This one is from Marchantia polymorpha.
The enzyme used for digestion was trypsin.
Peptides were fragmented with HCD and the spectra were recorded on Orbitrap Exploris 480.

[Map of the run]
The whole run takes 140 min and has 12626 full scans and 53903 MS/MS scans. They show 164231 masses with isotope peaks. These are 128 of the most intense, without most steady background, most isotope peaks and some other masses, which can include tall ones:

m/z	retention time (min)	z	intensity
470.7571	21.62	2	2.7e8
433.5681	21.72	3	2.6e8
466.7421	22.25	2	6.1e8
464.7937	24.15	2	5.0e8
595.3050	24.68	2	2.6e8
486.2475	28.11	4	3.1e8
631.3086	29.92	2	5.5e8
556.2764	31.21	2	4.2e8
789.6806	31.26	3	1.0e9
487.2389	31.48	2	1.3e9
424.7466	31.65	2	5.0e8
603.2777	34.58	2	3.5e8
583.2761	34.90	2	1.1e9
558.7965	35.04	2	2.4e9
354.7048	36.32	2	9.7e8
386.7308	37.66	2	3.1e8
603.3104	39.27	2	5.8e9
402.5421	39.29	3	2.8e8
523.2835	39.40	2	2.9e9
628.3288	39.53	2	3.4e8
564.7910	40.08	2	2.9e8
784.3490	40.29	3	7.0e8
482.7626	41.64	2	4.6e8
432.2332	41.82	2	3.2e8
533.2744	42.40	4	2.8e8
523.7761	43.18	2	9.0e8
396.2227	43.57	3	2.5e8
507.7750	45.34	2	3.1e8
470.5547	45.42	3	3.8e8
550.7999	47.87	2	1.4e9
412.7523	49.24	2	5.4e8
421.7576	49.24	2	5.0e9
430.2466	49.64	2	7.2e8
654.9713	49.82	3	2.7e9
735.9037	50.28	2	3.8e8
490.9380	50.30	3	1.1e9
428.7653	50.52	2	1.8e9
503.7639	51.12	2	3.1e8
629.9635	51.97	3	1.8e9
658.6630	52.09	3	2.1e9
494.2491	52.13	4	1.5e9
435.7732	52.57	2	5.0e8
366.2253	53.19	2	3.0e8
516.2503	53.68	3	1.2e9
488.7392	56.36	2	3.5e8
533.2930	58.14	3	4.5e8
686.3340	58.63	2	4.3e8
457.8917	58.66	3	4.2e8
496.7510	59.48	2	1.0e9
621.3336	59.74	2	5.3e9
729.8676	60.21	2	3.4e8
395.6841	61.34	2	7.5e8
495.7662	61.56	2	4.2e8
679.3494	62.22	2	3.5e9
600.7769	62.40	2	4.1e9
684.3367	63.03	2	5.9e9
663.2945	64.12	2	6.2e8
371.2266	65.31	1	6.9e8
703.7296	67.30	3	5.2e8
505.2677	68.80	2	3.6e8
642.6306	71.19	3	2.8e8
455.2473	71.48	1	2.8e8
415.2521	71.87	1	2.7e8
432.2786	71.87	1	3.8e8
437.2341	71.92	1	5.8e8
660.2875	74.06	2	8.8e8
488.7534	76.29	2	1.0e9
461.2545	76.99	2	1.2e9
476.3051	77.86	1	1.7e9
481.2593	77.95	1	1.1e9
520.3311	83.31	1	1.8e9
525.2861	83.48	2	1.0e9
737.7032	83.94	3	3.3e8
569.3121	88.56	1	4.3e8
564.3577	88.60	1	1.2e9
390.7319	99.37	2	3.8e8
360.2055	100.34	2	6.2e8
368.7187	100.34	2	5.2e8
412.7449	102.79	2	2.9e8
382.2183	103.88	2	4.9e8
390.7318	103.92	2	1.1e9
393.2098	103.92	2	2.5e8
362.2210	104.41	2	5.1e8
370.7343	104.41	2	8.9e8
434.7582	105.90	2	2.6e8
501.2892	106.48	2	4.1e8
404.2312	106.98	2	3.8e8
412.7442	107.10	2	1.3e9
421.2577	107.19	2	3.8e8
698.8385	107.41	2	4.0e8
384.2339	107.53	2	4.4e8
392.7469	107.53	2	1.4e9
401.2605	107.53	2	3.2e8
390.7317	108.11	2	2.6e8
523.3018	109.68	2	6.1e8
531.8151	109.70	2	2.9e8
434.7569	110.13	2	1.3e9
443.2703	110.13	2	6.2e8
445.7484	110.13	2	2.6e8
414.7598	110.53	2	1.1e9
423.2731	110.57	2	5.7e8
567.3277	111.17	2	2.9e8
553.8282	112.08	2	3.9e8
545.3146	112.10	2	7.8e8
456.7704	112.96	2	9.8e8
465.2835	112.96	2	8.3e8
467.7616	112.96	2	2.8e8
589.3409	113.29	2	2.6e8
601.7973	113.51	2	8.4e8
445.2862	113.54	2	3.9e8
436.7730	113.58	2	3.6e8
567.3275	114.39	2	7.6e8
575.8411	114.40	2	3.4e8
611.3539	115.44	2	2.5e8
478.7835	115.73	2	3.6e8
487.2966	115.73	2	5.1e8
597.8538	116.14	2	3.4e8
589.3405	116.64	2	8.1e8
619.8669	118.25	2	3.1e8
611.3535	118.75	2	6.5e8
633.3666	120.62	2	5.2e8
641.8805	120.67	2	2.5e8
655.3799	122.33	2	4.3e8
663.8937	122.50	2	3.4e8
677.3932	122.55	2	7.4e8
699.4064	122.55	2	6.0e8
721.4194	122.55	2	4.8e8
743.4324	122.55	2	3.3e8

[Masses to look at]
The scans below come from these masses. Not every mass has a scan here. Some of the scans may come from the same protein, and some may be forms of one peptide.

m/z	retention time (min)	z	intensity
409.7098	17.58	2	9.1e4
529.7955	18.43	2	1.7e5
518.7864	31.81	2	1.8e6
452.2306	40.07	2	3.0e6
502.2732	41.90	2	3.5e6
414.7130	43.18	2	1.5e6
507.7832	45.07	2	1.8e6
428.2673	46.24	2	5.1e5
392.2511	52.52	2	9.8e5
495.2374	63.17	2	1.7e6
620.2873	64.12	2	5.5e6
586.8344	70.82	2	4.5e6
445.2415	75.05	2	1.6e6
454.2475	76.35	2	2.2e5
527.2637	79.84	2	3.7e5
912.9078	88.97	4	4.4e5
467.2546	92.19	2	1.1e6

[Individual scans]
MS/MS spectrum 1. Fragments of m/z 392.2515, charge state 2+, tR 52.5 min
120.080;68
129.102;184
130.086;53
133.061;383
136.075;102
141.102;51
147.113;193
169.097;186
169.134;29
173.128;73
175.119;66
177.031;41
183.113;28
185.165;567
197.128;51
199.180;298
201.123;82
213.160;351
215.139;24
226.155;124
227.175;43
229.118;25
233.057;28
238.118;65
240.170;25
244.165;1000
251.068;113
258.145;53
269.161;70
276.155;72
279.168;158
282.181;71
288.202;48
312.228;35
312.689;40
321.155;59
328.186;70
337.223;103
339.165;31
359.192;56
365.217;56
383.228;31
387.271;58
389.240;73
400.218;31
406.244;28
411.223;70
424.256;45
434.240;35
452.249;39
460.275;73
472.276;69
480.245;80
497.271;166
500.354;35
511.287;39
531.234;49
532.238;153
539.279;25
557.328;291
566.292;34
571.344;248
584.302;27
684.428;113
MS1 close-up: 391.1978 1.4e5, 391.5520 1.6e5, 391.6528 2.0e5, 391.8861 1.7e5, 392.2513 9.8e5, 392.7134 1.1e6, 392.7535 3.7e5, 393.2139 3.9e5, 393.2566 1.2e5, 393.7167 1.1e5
Peptide call: VLVLDPK
Confidence: secure
Source protein: SM/Sec1-family protein (Mp_4g15500, A0AAF6BA78)
Fragment matches:
120.080;68 [?]
129.102;184 [y1-H2O]
130.086;53 [y1-NH3]
133.061;383 [?]
136.075;102 [?]
141.102;51 [?]
147.113;193 [y1]
169.097;186 [?]
169.134;29 [?]
173.128;73 [?]
175.119;66 [?]
177.031;41 [?]
183.113;28 [?]
185.165;567 [a2]
197.128;51 [?]
199.180;298 [?]
201.123;82 [?]
213.160;351 [b2]
215.139;24 [?]
226.155;124 [y2-H2O]
227.175;43 [?]
229.118;25 [?]
233.057;28 [?]
238.118;65 [?]
240.170;25 [?]
244.165;1000 [y2]
251.068;113 [?]
258.145;53 [?]
269.161;70 [?]
276.155;72 [?]
279.168;158 [?]
282.181;71 [?]
288.202;48 [?]
312.228;35 [b3]
312.689;40 [?]
321.155;59 [?]
328.186;70 [int VLD]
337.223;103 [?]
339.165;31 [?]
359.192;56 [y3]
365.217;56 [?]
383.228;31 [?]
387.271;58 [?]
389.240;73 [?]
400.218;31 [?]
406.244;28 [?]
411.223;70 [?]
424.256;45 [?]
434.240;35 [?]
452.249;39 [?]
460.275;73 [?]
472.276;69 [y4]
480.245;80 [?]
497.271;166 [?]
500.354;35 [?]
511.287;39 [?]
531.234;49 [?]
532.238;153 [?]
539.279;25 [?]
557.328;291 [?]
566.292;34 [?]
571.344;248 [y5]
584.302;27 [?]
684.428;113 [y6]

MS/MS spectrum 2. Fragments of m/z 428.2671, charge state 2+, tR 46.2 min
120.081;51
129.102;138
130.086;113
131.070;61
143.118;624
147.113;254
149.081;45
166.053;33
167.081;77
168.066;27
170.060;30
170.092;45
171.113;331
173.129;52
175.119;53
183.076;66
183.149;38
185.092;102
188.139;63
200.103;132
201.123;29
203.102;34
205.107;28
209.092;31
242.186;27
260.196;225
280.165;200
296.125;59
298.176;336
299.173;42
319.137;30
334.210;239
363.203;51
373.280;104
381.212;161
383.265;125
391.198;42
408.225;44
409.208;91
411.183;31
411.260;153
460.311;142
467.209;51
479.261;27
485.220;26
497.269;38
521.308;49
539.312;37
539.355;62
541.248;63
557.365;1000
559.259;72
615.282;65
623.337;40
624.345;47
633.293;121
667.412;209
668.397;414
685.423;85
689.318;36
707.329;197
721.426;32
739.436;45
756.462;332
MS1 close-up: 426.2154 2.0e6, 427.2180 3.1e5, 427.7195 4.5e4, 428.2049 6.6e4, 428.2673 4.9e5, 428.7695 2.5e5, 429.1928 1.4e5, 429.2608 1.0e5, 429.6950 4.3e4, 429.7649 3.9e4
Peptide call: VAQPSLLK
Confidence: secure
Source protein: SM/Sec1-family protein (Mp_4g15500, A0AAF6BA78)
Fragment matches:
120.081;51 [?]
129.102;138 [y1-H2O]
130.086;113 [y1-NH3]
131.070;61 [?]
143.118;624 [a2]
147.113;254 [y1]
149.081;45 [?]
166.053;33 [?]
167.081;77 [int PS-H2O]
168.066;27 [?]
170.060;30 [?]
170.092;45 [?]
171.113;331 [b2]
173.129;52 [int SL-CO]
175.119;53 [?]
183.076;66 [?]
183.149;38 [?]
185.092;102 [int PS]
188.139;63 [?]
200.103;132 [int AQ]
201.123;29 [int SL]
203.102;34 [?]
205.107;28 [?]
209.092;31 [?]
242.186;27 [y2-H2O]
260.196;225 [y2]
280.165;200 [int PSL-H2O]
296.125;59 [?]
298.176;336 [int PSL]
299.173;42 [b3]
319.137;30 [?]
334.210;239 [y6-H2O++]
363.203;51 [?]
373.280;104 [y3]
381.212;161 [?]
383.265;125 [?]
391.198;42 [?]
408.225;44 [?]
409.208;91 [?]
411.183;31 [?]
411.260;153 [int PSLL]
460.311;142 [y4]
467.209;51 [?]
479.261;27 [?]
485.220;26 [?]
497.269;38 [?]
521.308;49 [?]
539.312;37 [?]
539.355;62 [y5-H2O]
541.248;63 [?]
557.365;1000 [y5]
559.259;72 [?]
615.282;65 [?]
623.337;40 [?]
624.345;47 [?]
633.293;121 [?]
667.412;209 [y6-H2O]
668.397;414 [y6-NH3]
685.423;85 [y6]
689.318;36 [?]
707.329;197 [?]
721.426;32 [?]
739.436;45 [y7-NH3]
756.462;332 [y7]

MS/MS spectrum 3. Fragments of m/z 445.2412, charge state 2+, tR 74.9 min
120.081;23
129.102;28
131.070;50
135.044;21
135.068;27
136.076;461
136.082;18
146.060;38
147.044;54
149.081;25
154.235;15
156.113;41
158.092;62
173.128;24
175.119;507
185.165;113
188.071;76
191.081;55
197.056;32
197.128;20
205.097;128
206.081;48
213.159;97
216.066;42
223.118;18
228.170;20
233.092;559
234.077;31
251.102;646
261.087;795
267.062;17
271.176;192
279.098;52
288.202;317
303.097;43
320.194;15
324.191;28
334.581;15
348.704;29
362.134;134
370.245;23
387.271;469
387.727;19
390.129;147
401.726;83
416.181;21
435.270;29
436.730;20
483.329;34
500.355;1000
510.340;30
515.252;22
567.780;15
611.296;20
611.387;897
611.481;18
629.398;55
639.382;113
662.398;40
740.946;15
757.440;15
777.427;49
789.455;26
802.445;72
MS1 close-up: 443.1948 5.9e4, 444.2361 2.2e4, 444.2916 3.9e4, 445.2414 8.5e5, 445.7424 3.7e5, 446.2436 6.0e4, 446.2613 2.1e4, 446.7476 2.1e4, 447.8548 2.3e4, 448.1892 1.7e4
Peptide call: DYE[Dehydrated]LVIR
Confidence: favoured
Lower-ranked matches: D[Dehydrated]YELVIR (outside chance)
The doubt is over which residue is modified.
Source protein: Biotin carboxyl carrier protein of acetyl-CoA carboxylase (AXG93_369s1080, A0A176VSK0)
Fragment matches (best match):
120.081;23 [?]
129.102;28 [?]
131.070;50 [?]
135.044;21 [?]
135.068;27 [?]
136.076;461 [Y immonium]
136.082;18 [?]
146.060;38 [?]
147.044;54 [?]
149.081;25 [?]
154.235;15 [?]
156.113;41 [?]
158.092;62 [y1-NH3]
173.128;24 [?]
175.119;507 [y1]
185.165;113 [int LV-CO]
188.071;76 [?]
191.081;55 [?]
197.056;32 [?]
197.128;20 [?]
205.097;128 [?]
206.081;48 [?]
213.159;97 [int LV]
216.066;42 [?]
223.118;18 [?]
228.170;20 [?]
233.092;559 [?]
234.077;31 [?]
251.102;646 [a2]
261.087;795 [b2-H2O]
267.062;17 [?]
271.176;192 [y2-NH3]
279.098;52 [b2]
288.202;317 [y2]
303.097;43 [?]
320.194;15 [?]
324.191;28 [int E[Dehydrated]LV]
334.581;15 [?]
348.704;29 [?]
362.134;134 [a3]
370.245;23 [y3-NH3]
387.271;469 [y3]
387.727;19 [y6++]
390.129;147 [b3]
401.726;83 [?]
416.181;21 [?]
435.270;29 [?]
436.730;20 [p-NH3++]
483.329;34 [y4-NH3]
500.355;1000 [y4]
510.340;30 [?]
515.252;22 [?]
567.780;15 [?]
611.296;20 [?]
611.387;897 [y5]
611.481;18 [?]
629.398;55 [?]
639.382;113 [?]
662.398;40 [?]
740.946;15 [?]
757.440;15 [?]
777.427;49 [?]
789.455;26 [?]
802.445;72 [?]

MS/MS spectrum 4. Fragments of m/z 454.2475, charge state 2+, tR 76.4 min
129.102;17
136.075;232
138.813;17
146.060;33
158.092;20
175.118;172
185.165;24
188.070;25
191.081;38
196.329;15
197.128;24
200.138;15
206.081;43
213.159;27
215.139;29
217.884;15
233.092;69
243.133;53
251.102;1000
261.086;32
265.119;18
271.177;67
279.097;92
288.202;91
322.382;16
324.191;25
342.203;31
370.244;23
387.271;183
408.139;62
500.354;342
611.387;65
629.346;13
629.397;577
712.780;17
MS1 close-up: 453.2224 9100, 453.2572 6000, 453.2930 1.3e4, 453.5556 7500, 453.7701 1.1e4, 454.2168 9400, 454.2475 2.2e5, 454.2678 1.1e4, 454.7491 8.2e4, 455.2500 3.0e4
Peptide call: DYELVIR
Confidence: secure
Source protein: Biotin carboxyl carrier protein of acetyl-CoA carboxylase (AXG93_369s1080, A0A176VSK0)
Fragment matches:
129.102;17 [?]
136.075;232 [Y immonium]
138.813;17 [?]
146.060;33 [?]
158.092;20 [y1-NH3]
175.118;172 [y1]
185.165;24 [int LV-CO]
188.070;25 [?]
191.081;38 [?]
196.329;15 [?]
197.128;24 [?]
200.138;15 [?]
206.081;43 [?]
213.159;27 [int LV]
215.139;29 [int EL-CO]
217.884;15 [?]
233.092;69 [?]
243.133;53 [int EL]
251.102;1000 [a2]
261.086;32 [b2-H2O]
265.119;18 [?]
271.177;67 [y2-NH3]
279.097;92 [b2]
288.202;91 [y2]
322.382;16 [?]
324.191;25 [int ELV-H2O]
342.203;31 [int ELV]
370.244;23 [y3-NH3]
387.271;183 [y3]
408.139;62 [b3]
500.354;342 [y4]
611.387;65 [y5-H2O]
629.346;13 [?]
629.397;577 [y5]
712.780;17 [?]

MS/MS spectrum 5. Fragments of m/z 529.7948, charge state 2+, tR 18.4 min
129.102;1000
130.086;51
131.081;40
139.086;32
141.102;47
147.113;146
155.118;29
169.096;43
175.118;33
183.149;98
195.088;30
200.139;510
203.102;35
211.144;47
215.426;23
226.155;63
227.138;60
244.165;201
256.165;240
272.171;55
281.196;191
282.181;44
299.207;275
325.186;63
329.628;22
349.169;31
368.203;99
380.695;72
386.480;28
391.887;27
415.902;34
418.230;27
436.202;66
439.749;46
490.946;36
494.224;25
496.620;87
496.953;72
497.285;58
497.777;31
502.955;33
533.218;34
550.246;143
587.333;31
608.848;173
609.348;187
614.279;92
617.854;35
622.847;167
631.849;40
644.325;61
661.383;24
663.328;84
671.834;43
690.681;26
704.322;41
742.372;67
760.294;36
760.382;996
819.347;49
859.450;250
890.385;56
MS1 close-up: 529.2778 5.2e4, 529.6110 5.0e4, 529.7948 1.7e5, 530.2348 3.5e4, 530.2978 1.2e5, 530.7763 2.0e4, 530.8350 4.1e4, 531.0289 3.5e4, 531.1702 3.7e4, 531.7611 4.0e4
Peptide call: AKVPLNSSDK
Confidence: secure
Source protein: SM/Sec1-family protein (Mp_4g15500, A0AAF6BA78)
Fragment matches:
129.102;1000 [y1-H2O]
130.086;51 [y1-NH3]
131.081;40 [?]
139.086;32 [?]
141.102;47 [?]
147.113;146 [y1]
155.118;29 [?]
169.096;43 [?]
175.118;33 [?]
183.149;98 [int PL-CO]
195.088;30 [?]
200.139;510 [b2]
203.102;35 [?]
211.144;47 [int PL]
215.426;23 [?]
226.155;63 [?]
227.138;60 [?]
244.165;201 [?]
256.165;240 [?]
272.171;55 [?]
281.196;191 [b3-H2O]
282.181;44 [b3-NH3]
299.207;275 [b3]
325.186;63 [int PLN]
329.628;22 [?]
349.169;31 [y3]
368.203;99 [?]
380.695;72 [y7++]
386.480;28 [?]
391.887;27 [?]
415.902;34 [?]
418.230;27 [?]
436.202;66 [y4]
439.749;46 [?]
490.946;36 [?]
494.224;25 [?]
496.620;87 [?]
496.953;72 [?]
497.285;58 [?]
497.777;31 [?]
502.955;33 [?]
533.218;34 [y5-NH3]
550.246;143 [y5]
587.333;31 [?]
608.848;173 [?]
609.348;187 [?]
614.279;92 [int PLNSSD]
617.854;35 [?]
622.847;167 [?]
631.849;40 [?]
644.325;61 [?]
661.383;24 [?]
663.328;84 [y6]
671.834;43 [?]
690.681;26 [?]
704.322;41 [?]
742.372;67 [y7-H2O]
760.294;36 [?]
760.382;996 [y7]
819.347;49 [?]
859.450;250 [y8]
890.385;56 [?]

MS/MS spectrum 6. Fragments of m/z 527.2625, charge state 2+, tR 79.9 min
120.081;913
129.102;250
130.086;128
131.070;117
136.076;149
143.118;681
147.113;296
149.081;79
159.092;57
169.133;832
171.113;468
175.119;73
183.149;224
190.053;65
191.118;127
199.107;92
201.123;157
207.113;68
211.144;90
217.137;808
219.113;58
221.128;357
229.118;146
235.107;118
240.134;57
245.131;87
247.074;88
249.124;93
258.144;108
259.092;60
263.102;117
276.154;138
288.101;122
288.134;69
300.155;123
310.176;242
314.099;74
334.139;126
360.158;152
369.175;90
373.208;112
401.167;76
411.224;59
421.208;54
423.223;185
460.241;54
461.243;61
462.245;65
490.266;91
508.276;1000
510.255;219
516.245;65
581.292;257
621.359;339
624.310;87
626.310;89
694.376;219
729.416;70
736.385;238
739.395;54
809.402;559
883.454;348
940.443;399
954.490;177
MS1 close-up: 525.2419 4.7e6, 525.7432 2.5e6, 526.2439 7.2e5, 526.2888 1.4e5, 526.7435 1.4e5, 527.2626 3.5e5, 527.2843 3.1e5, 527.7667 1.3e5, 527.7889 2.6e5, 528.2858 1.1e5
Peptide call: IMDIASFEK
Confidence: probable
Source protein: Large ribosomal subunit protein eL22 (AXG93_1520s1030, A0A176VGD8)
Fragment matches:
120.081;913 [F immonium]
129.102;250 [y1-H2O]
130.086;128 [y1-NH3]
131.070;117 [?]
136.076;149 [?]
143.118;681 [?]
147.113;296 [y1]
149.081;79 [?]
159.092;57 [?]
169.133;832 [?]
171.113;468 [?]
175.119;73 [?]
183.149;224 [?]
190.053;65 [?]
191.118;127 [?]
199.107;92 [?]
201.123;157 [?]
207.113;68 [?]
211.144;90 [?]
217.137;808 [a2]
219.113;58 [?]
221.128;357 [?]
229.118;146 [?]
235.107;118 [?]
240.134;57 [?]
245.131;87 [b2]
247.074;88 [?]
249.124;93 [?]
258.144;108 [y2-H2O]
259.092;60 [?]
263.102;117 [?]
276.154;138 [y2]
288.101;122 [?]
288.134;69 [?]
300.155;123 [int DIA]
310.176;242 [?]
314.099;74 [?]
334.139;126 [?]
360.158;152 [b3]
369.175;90 [?]
373.208;112 [?]
401.167;76 [?]
411.224;59 [?]
421.208;54 [?]
423.223;185 [y3]
460.241;54 [?]
461.243;61 [?]
462.245;65 [?]
490.266;91 [?]
508.276;1000 [?]
510.255;219 [y4]
516.245;65 [?]
581.292;257 [y5]
621.359;339 [?]
624.310;87 [?]
626.310;89 [?]
694.376;219 [y6]
729.416;70 [?]
736.385;238 [?]
739.395;54 [?]
809.402;559 [y7]
883.454;348 [?]
940.443;399 [y8]
954.490;177 [?]
Apparently also in the isolation window: VAFDIPTYK (2+), giving b2 (171.113), y2 (310.176), y3 (411.224), y4 (508.276), y5 (621.359), y6 (736.385), y7 (883.454), y8 (954.490)

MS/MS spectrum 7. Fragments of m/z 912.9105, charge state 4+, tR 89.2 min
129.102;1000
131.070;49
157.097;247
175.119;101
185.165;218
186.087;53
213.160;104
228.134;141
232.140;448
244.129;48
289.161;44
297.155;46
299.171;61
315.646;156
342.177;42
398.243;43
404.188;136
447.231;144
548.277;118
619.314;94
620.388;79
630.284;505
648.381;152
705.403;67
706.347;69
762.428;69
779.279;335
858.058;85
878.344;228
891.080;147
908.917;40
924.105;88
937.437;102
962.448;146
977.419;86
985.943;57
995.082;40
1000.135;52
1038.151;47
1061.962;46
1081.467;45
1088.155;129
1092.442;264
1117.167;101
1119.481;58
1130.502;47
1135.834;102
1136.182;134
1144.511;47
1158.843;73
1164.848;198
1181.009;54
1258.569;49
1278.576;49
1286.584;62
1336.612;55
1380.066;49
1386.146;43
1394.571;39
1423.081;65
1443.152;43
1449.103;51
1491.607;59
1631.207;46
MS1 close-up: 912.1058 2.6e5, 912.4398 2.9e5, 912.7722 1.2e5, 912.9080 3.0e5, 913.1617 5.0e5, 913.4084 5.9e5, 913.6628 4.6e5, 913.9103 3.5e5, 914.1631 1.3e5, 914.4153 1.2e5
Peptide call: no peptide assigned

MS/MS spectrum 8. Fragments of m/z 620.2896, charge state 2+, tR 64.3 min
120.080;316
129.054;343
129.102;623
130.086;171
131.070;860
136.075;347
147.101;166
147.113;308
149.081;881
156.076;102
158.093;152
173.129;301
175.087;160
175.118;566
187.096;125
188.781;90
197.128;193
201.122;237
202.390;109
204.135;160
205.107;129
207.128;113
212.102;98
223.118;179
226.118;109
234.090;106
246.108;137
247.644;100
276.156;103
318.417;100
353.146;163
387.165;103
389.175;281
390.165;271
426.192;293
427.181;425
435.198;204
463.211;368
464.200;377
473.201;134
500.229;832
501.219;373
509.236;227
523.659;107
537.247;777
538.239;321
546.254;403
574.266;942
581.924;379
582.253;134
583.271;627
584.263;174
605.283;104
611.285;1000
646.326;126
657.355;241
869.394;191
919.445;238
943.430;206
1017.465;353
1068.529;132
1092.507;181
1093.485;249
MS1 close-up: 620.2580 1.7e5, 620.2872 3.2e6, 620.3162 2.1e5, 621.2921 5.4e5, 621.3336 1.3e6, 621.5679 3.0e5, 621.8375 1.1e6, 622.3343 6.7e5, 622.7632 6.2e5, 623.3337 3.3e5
Peptide call: unassigned

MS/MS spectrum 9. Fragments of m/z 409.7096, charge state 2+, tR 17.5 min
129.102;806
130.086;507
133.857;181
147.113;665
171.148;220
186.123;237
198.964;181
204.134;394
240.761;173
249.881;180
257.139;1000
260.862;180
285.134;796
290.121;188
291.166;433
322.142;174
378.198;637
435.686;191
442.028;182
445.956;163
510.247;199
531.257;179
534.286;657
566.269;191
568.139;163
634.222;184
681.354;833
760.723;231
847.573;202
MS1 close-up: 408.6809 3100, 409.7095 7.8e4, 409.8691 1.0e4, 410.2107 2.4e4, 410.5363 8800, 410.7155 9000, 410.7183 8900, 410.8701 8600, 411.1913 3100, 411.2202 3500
Peptide call: HFGVSSGK
Confidence: secure
Source protein: Protein ENHANCED DISEASE RESISTANCE 2 C-terminal domain-containing protein (AXG93_2189s1250, A0A176WSA6)
Fragment matches:
129.102;806 [y1-H2O]
130.086;507 [y1-NH3]
133.857;181 [?]
147.113;665 [y1]
171.148;220 [?]
186.123;237 [y2-H2O]
198.964;181 [?]
204.134;394 [y2]
240.761;173 [?]
249.881;180 [?]
257.139;1000 [a2]
260.862;180 [?]
285.134;796 [b2]
290.121;188 [?]
291.166;433 [y3]
322.142;174 [?]
378.198;637 [y4]
435.686;191 [?]
442.028;182 [?]
445.956;163 [?]
510.247;199 [b5-H2O]
531.257;179 [?]
534.286;657 [y6]
566.269;191 [?]
568.139;163 [?]
634.222;184 [?]
681.354;833 [y7]
760.723;231 [?]
847.573;202 [?]

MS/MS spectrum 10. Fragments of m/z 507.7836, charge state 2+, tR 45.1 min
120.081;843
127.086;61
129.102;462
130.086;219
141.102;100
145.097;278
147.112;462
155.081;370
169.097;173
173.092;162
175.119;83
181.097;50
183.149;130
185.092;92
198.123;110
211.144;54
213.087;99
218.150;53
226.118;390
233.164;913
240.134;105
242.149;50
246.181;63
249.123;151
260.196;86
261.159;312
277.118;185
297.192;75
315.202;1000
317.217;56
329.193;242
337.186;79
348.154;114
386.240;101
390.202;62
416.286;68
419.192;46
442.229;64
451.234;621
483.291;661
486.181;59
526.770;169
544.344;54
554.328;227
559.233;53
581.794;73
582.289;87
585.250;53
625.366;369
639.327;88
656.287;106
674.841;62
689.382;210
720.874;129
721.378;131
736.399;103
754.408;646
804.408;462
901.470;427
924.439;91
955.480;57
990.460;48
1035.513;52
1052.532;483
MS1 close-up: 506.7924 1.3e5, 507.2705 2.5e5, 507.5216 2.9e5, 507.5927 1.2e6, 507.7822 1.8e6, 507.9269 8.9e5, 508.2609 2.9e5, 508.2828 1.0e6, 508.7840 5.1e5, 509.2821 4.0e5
Peptide call: IFEAAPAPAK
Confidence: secure
Source protein: RNA helicase (AXG93_3253s1250, A0A176WPP0)
Fragment matches:
120.081;843 [F immonium]
127.086;61 [?]
129.102;462 [y1-H2O]
130.086;219 [y1-NH3]
141.102;100 [int AP-CO]
145.097;278 [?]
147.112;462 [y1]
155.081;370 [?]
169.097;173 [int AP]
173.092;162 [?]
175.119;83 [?]
181.097;50 [?]
183.149;130 [?]
185.092;92 [?]
198.123;110 [?]
211.144;54 [?]
213.087;99 [?]
218.150;53 [y2]
226.118;390 [?]
233.164;913 [a2]
240.134;105 [int AAP]
242.149;50 [y5++]
246.181;63 [?]
249.123;151 [int FE-CO]
260.196;86 [?]
261.159;312 [b2]
277.118;185 [int FE]
297.192;75 [y3-H2O]
315.202;1000 [y3]
317.217;56 [?]
329.193;242 [?]
337.186;79 [int APAP]
348.154;114 [int FEA]
386.240;101 [y4]
390.202;62 [b3]
416.286;68 [?]
419.192;46 [int FEAA]
442.229;64 [?]
451.234;621 [?]
483.291;661 [y5]
486.181;59 [?]
526.770;169 [?]
544.344;54 [?]
554.328;227 [y6]
559.233;53 [?]
581.794;73 [?]
582.289;87 [?]
585.250;53 [?]
625.366;369 [y7]
639.327;88 [?]
656.287;106 [?]
674.841;62 [?]
689.382;210 [?]
720.874;129 [?]
721.378;131 [?]
736.399;103 [y8-H2O]
754.408;646 [y8]
804.408;462 [?]
901.470;427 [y9]
924.439;91 [?]
955.480;57 [?]
990.460;48 [?]
1035.513;52 [?]
1052.532;483 [?]
Apparently also in the isolation window: LPDGSEVAVK (2+), giving b2 (211.144), y2 (246.181), y3 (317.217), y4 (416.286), y7 (689.382), y8 (804.408)

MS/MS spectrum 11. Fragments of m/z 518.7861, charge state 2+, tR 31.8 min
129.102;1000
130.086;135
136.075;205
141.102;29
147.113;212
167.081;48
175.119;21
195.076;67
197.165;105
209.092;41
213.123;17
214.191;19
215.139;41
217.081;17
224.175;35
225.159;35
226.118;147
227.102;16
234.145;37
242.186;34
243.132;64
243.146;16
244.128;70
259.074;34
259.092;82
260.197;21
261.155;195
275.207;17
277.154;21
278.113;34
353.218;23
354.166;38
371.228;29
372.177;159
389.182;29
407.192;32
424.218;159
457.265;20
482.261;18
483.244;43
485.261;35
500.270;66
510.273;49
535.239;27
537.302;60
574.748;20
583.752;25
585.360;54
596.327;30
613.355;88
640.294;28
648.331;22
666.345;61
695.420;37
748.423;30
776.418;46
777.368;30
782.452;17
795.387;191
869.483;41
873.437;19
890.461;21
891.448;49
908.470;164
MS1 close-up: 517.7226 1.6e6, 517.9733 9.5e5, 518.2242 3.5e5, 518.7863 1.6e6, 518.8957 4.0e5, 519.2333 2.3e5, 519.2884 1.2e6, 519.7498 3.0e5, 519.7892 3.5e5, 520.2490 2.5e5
Peptide call: KLEEIYNK
Confidence: secure
Source protein: EF-hand domain-containing protein (AXG93_1847s1380, A0A176VIC0)
Fragment matches:
129.102;1000 [y1-H2O]
130.086;135 [y1-NH3]
136.075;205 [Y immonium]
141.102;29 [?]
147.113;212 [y1]
167.081;48 [?]
175.119;21 [?]
195.076;67 [?]
197.165;105 [?]
209.092;41 [?]
213.123;17 [?]
214.191;19 [a2]
215.139;41 [int LE-CO]
217.081;17 [?]
224.175;35 [b2-H2O]
225.159;35 [b2-NH3]
226.118;147 [?]
227.102;16 [?]
234.145;37 [?]
242.186;34 [b2]
243.132;64 [int LE]
243.146;16 [y2-H2O]
244.128;70 [y2-NH3]
259.074;34 [?]
259.092;82 [int EE]
260.197;21 [?]
261.155;195 [y2]
275.207;17 [?]
277.154;21 [int IY]
278.113;34 [int YN]
353.218;23 [b3-H2O]
354.166;38 [int LEE-H2O]
371.228;29 [b3]
372.177;159 [int LEE]
389.182;29 [?]
407.192;32 [y3-NH3]
424.218;159 [y3]
457.265;20 [?]
482.261;18 [b4-H2O]
483.244;43 [b4-NH3]
485.261;35 [int LEEI]
500.270;66 [b4]
510.273;49 [p-NH3++]
535.239;27 [int EEIY]
537.302;60 [y4]
574.748;20 [?]
583.752;25 [?]
585.360;54 [a5]
596.327;30 [b5-NH3]
613.355;88 [b5]
640.294;28 [?]
648.331;22 [y5-H2O]
666.345;61 [y5]
695.420;37 [?]
748.423;30 [a6]
776.418;46 [b6]
777.368;30 [?]
782.452;17 [?]
795.387;191 [y6]
869.483;41 [?]
873.437;19 [b7-NH3]
890.461;21 [b7]
891.448;49 [y7-NH3]
908.470;164 [y7]

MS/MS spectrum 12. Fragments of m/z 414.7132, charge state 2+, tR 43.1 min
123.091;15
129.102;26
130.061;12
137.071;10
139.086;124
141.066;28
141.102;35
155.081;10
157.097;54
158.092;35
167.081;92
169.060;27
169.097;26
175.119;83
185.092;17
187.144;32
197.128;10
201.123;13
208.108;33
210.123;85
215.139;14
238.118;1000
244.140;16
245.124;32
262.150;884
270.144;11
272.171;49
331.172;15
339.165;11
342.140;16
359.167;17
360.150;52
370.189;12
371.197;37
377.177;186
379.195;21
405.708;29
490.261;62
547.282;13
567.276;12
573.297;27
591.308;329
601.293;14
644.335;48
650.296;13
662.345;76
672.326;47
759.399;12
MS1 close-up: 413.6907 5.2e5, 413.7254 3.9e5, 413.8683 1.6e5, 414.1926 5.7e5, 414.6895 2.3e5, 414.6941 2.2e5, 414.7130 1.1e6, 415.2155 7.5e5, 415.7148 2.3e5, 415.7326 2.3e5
Peptide call: no reliable match

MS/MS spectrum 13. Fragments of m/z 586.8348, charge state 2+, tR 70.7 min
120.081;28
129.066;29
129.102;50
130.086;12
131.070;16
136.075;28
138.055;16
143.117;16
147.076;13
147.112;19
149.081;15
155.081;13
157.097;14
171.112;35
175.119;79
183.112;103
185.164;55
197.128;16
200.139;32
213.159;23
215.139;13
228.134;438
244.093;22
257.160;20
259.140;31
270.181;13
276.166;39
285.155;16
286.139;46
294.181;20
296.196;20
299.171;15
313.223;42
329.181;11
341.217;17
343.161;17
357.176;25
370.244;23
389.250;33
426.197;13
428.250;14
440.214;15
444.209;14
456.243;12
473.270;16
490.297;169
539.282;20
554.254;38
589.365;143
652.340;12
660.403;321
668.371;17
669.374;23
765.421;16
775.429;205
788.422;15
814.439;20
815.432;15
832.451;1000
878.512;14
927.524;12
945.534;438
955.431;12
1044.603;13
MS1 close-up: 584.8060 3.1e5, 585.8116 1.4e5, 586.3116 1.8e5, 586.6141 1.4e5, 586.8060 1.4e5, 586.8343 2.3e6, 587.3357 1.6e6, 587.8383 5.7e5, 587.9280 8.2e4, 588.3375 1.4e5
Peptide call: AGVLGDAVTITR
Confidence: secure
Source protein: Large ribosomal subunit protein eL22 (AXG93_1520s1030, A0A176VGD8)
Fragment matches:
120.081;28 [?]
129.066;29 [b2]
129.102;50 [int GV-CO]
130.086;12 [?]
131.070;16 [?]
136.075;28 [?]
138.055;16 [?]
143.117;16 [int LG-CO]
147.076;13 [?]
147.112;19 [?]
149.081;15 [?]
155.081;13 [?]
157.097;14 [int GV]
171.112;35 [int LG]
175.119;79 [y1]
183.112;103 [?]
185.164;55 [int VL-CO]
197.128;16 [int TI-H2O]
200.139;32 [a3]
213.159;23 [int VL]
215.139;13 [int TI]
228.134;438 [b3]
244.093;22 [int GDA]
257.160;20 [?]
259.140;31 [y2-NH3]
270.181;13 [int GVL]
276.166;39 [y2]
285.155;16 [?]
286.139;46 [int LGD]
294.181;20 [?]
296.196;20 [?]
299.171;15 [?]
313.223;42 [a4]
329.181;11 [?]
341.217;17 [b4]
343.161;17 [int GDAV]
357.176;25 [int LGDA]
370.244;23 [?]
389.250;33 [y3]
426.197;13 [?]
428.250;14 [?]
440.214;15 [?]
444.209;14 [?]
456.243;12 [?]
473.270;16 [y9++]
490.297;169 [y4]
539.282;20 [?]
554.254;38 [?]
589.365;143 [y5]
652.340;12 [?]
660.403;321 [y6]
668.371;17 [?]
669.374;23 [?]
765.421;16 [?]
775.429;205 [y7]
788.422;15 [?]
814.439;20 [y8-H2O]
815.432;15 [?]
832.451;1000 [y8]
878.512;14 [?]
927.524;12 [y9-H2O]
945.534;438 [y9]
955.431;12 [?]
1044.603;13 [y10]

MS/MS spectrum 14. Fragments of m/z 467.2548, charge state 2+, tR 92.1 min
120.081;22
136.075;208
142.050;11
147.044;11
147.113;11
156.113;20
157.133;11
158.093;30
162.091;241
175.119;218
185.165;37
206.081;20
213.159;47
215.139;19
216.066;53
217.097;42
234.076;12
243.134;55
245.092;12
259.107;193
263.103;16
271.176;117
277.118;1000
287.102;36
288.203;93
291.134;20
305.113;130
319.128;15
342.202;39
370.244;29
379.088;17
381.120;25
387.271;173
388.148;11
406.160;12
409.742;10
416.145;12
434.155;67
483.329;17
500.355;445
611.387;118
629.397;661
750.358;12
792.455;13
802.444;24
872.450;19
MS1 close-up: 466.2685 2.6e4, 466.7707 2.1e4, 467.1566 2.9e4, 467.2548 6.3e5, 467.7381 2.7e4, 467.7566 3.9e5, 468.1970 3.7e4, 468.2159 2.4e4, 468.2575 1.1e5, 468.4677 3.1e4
Against scan 4, this peptide measures about 26.01 Da heavier. The peaks in common include that scan's y1, y2, y3, y4 and y5. Moved by the same mass: scan 4's b2 to 305.113, b3 to 434.155.
Peptide call: [Delta:H(2)C(2)]-DYELVIR
Confidence: probable
Source protein: Biotin carboxyl carrier protein of acetyl-CoA carboxylase (AXG93_369s1080, A0A176VSK0)
Fragment matches:
120.081;22 [?]
136.075;208 [Y immonium]
142.050;11 [b1]
147.044;11 [?]
147.113;11 [?]
156.113;20 [?]
157.133;11 [?]
158.093;30 [y1-NH3]
162.091;241 [?]
175.119;218 [y1]
185.165;37 [int LV-CO]
206.081;20 [?]
213.159;47 [int LV]
215.139;19 [int EL-CO]
216.066;53 [?]
217.097;42 [?]
234.076;12 [?]
243.134;55 [int EL]
245.092;12 [?]
259.107;193 [?]
263.103;16 [?]
271.176;117 [y2-NH3]
277.118;1000 [a2]
287.102;36 [b2-H2O]
288.203;93 [y2]
291.134;20 [?]
305.113;130 [b2]
319.128;15 [?]
342.202;39 [int ELV]
370.244;29 [y3-NH3]
379.088;17 [?]
381.120;25 [?]
387.271;173 [y3]
388.148;11 [?]
406.160;12 [a3]
409.742;10 [?]
416.145;12 [b3-H2O]
434.155;67 [b3]
483.329;17 [y4-NH3]
500.355;445 [y4]
611.387;118 [y5-H2O]
629.397;661 [y5]
750.358;12 [?]
792.455;13 [y6]
802.444;24 [?]
872.450;19 [?]

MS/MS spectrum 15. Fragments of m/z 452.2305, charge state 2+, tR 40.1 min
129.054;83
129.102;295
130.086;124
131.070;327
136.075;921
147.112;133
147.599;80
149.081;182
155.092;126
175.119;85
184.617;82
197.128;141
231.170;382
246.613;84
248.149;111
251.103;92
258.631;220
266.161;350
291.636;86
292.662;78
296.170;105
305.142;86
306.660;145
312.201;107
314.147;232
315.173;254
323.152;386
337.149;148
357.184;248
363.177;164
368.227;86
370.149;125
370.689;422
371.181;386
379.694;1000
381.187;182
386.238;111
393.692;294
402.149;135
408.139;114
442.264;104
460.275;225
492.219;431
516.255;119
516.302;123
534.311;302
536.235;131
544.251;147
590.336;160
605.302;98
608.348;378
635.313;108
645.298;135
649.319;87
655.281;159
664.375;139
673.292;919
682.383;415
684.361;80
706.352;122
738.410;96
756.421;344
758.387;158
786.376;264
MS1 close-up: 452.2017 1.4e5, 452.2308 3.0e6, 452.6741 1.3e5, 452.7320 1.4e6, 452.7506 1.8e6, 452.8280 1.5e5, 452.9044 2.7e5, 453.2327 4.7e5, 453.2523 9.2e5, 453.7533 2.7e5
Peptide call: HKDYELV
Confidence: probable
Source protein: Biotin carboxyl carrier protein of acetyl-CoA carboxylase (AXG93_369s1080, A0A176VSK0)
Fragment matches:
129.054;83 [?]
129.102;295 [?]
130.086;124 [?]
131.070;327 [?]
136.075;921 [Y immonium]
147.112;133 [?]
147.599;80 [?]
149.081;182 [?]
155.092;126 [?]
175.119;85 [?]
184.617;82 [?]
197.128;141 [?]
231.170;382 [y2]
246.613;84 [?]
248.149;111 [b2-H2O]
251.103;92 [?]
258.631;220 [?]
266.161;350 [b2]
291.636;86 [?]
292.662;78 [?]
296.170;105 [?]
305.142;86 [?]
306.660;145 [?]
312.201;107 [?]
314.147;232 [?]
315.173;254 [?]
323.152;386 [?]
337.149;148 [b5++]
357.184;248 [?]
363.177;164 [b3-H2O]
368.227;86 [?]
370.149;125 [?]
370.689;422 [?]
371.181;386 [?]
379.694;1000 [?]
381.187;182 [b3]
386.238;111 [?]
393.692;294 [b6++]
402.149;135 [?]
408.139;114 [int DYE]
442.264;104 [?]
460.275;225 [?]
492.219;431 [?]
516.255;119 [a4]
516.302;123 [?]
534.311;302 [?]
536.235;131 [int KDYE]
544.251;147 [b4]
590.336;160 [?]
605.302;98 [?]
608.348;378 [?]
635.313;108 [?]
645.298;135 [a5]
649.319;87 [?]
655.281;159 [b5-H2O]
664.375;139 [?]
673.292;919 [b5]
682.383;415 [?]
684.361;80 [?]
706.352;122 [?]
738.410;96 [?]
756.421;344 [?]
758.387;158 [a6]
786.376;264 [b6]

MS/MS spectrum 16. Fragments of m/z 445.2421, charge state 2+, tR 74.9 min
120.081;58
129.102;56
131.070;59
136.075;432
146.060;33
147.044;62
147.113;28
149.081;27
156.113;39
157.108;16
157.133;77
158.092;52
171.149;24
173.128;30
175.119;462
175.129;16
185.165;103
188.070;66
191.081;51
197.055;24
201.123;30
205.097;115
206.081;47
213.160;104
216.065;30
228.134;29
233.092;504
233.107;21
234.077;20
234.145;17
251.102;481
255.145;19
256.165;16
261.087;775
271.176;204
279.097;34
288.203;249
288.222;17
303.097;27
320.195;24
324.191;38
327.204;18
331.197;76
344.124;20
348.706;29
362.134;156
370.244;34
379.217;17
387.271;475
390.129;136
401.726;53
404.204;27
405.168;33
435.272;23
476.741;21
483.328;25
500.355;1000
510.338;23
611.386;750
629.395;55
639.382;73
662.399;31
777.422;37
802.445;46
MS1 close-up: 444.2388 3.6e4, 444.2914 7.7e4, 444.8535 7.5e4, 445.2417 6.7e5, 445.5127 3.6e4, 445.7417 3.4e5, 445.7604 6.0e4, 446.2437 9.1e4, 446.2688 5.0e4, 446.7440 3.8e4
Against scan 4, the neutral mass is about 18.01 Da lighter. The peaks in common include that scan's y1, y2, y3, y4 and y5. Shifted by that mass: scan 4's b2 to 261.087, b3 to 390.129.
Peptide call: D[Dehydrated]YELVIR
Confidence: uncertain
Lower-ranked matches: DYE[Dehydrated]LVIR (outside chance)
The doubt is over which residue is modified.
Source protein: Biotin carboxyl carrier protein of acetyl-CoA carboxylase (AXG93_369s1080, A0A176VSK0)
Fragment matches (best match):
120.081;58 [?]
129.102;56 [?]
131.070;59 [?]
136.075;432 [Y immonium]
146.060;33 [?]
147.044;62 [?]
147.113;28 [?]
149.081;27 [?]
156.113;39 [?]
157.108;16 [y1-H2O]
157.133;77 [?]
158.092;52 [y1-NH3]
171.149;24 [?]
173.128;30 [?]
175.119;462 [y1]
175.129;16 [?]
185.165;103 [int LV-CO]
188.070;66 [?]
191.081;51 [?]
197.055;24 [?]
201.123;30 [?]
205.097;115 [?]
206.081;47 [?]
213.160;104 [int LV]
216.065;30 [?]
228.134;29 [?]
233.092;504 [a2]
233.107;21 [?]
234.077;20 [?]
234.145;17 [?]
251.102;481 [?]
255.145;19 [?]
256.165;16 [?]
261.087;775 [b2]
271.176;204 [y2-NH3]
279.097;34 [?]
288.203;249 [y2]
288.222;17 [?]
303.097;27 [?]
320.195;24 [?]
324.191;38 [?]
327.204;18 [?]
331.197;76 [?]
344.124;20 [?]
348.706;29 [?]
362.134;156 [a3]
370.244;34 [y3-NH3]
379.217;17 [?]
387.271;475 [y3]
390.129;136 [b3]
401.726;53 [?]
404.204;27 [?]
405.168;33 [?]
435.272;23 [?]
476.741;21 [?]
483.328;25 [y4-NH3]
500.355;1000 [y4]
510.338;23 [?]
611.386;750 [y5-H2O]
629.395;55 [y5]
639.382;73 [?]
662.399;31 [?]
777.422;37 [?]
802.445;46 [?]

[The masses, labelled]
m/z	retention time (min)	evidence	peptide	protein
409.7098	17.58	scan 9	HFGVSSGK	Protein ENHANCED DISEASE RESISTANCE 2 C-terminal domain-containing protein (A0A176WSA6)
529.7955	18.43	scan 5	AKVPLNSSDK	SM/Sec1-family protein (A0AAF6BA78)
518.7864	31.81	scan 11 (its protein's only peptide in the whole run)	KLEEIYNK	EF-hand domain-containing protein (A0A176VIC0) (rests on one peptide)
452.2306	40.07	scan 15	HKDYELV	Biotin carboxyl carrier protein of acetyl-CoA carboxylase (A0A176VSK0)
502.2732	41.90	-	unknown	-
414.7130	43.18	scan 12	unknown	-
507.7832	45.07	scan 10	IFEAAPAPAK	RNA helicase (A0A176WPP0)
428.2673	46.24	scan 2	VAQPSLLK	SM/Sec1-family protein (A0AAF6BA78)
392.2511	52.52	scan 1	VLVLDPK	SM/Sec1-family protein (A0AAF6BA78)
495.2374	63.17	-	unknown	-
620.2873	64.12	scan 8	unknown	-
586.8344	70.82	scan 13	AGVLGDAVTITR	Large ribosomal subunit protein eL22 (A0A176VGD8)
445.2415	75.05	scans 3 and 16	DYE[Dehydrated]LVIR (site uncertain)	Biotin carboxyl carrier protein of acetyl-CoA carboxylase (A0A176VSK0)
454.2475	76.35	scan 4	DYELVIR	Biotin carboxyl carrier protein of acetyl-CoA carboxylase (A0A176VSK0)
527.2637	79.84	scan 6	IMDIASFEK	Large ribosomal subunit protein eL22 (A0A176VGD8)
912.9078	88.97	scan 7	unknown	-
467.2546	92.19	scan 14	[Delta:H(2)C(2)]-DYELVIR	Biotin carboxyl carrier protein of acetyl-CoA carboxylase (A0A176VSK0)

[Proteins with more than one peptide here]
- Scans 1, 2 and 5: 3 peptides of SM/Sec1-family protein (Mp_4g15500, A0AAF6BA78). These scans cover residues 37-43, 51-58 and 280-289 of its 606 residues.
- Scans 3, 4, 14, 15 and 16: 2 peptides of Biotin carboxyl carrier protein of acetyl-CoA carboxylase (AXG93_369s1080, A0A176VSK0). These scans cover residues 196-204 of its 344 residues.
- Scans 6 and 13: 2 peptides of Large ribosomal subunit protein eL22 (AXG93_1520s1030, A0A176VGD8). These scans cover residues 35-43 and 55-66 of its 129 residues.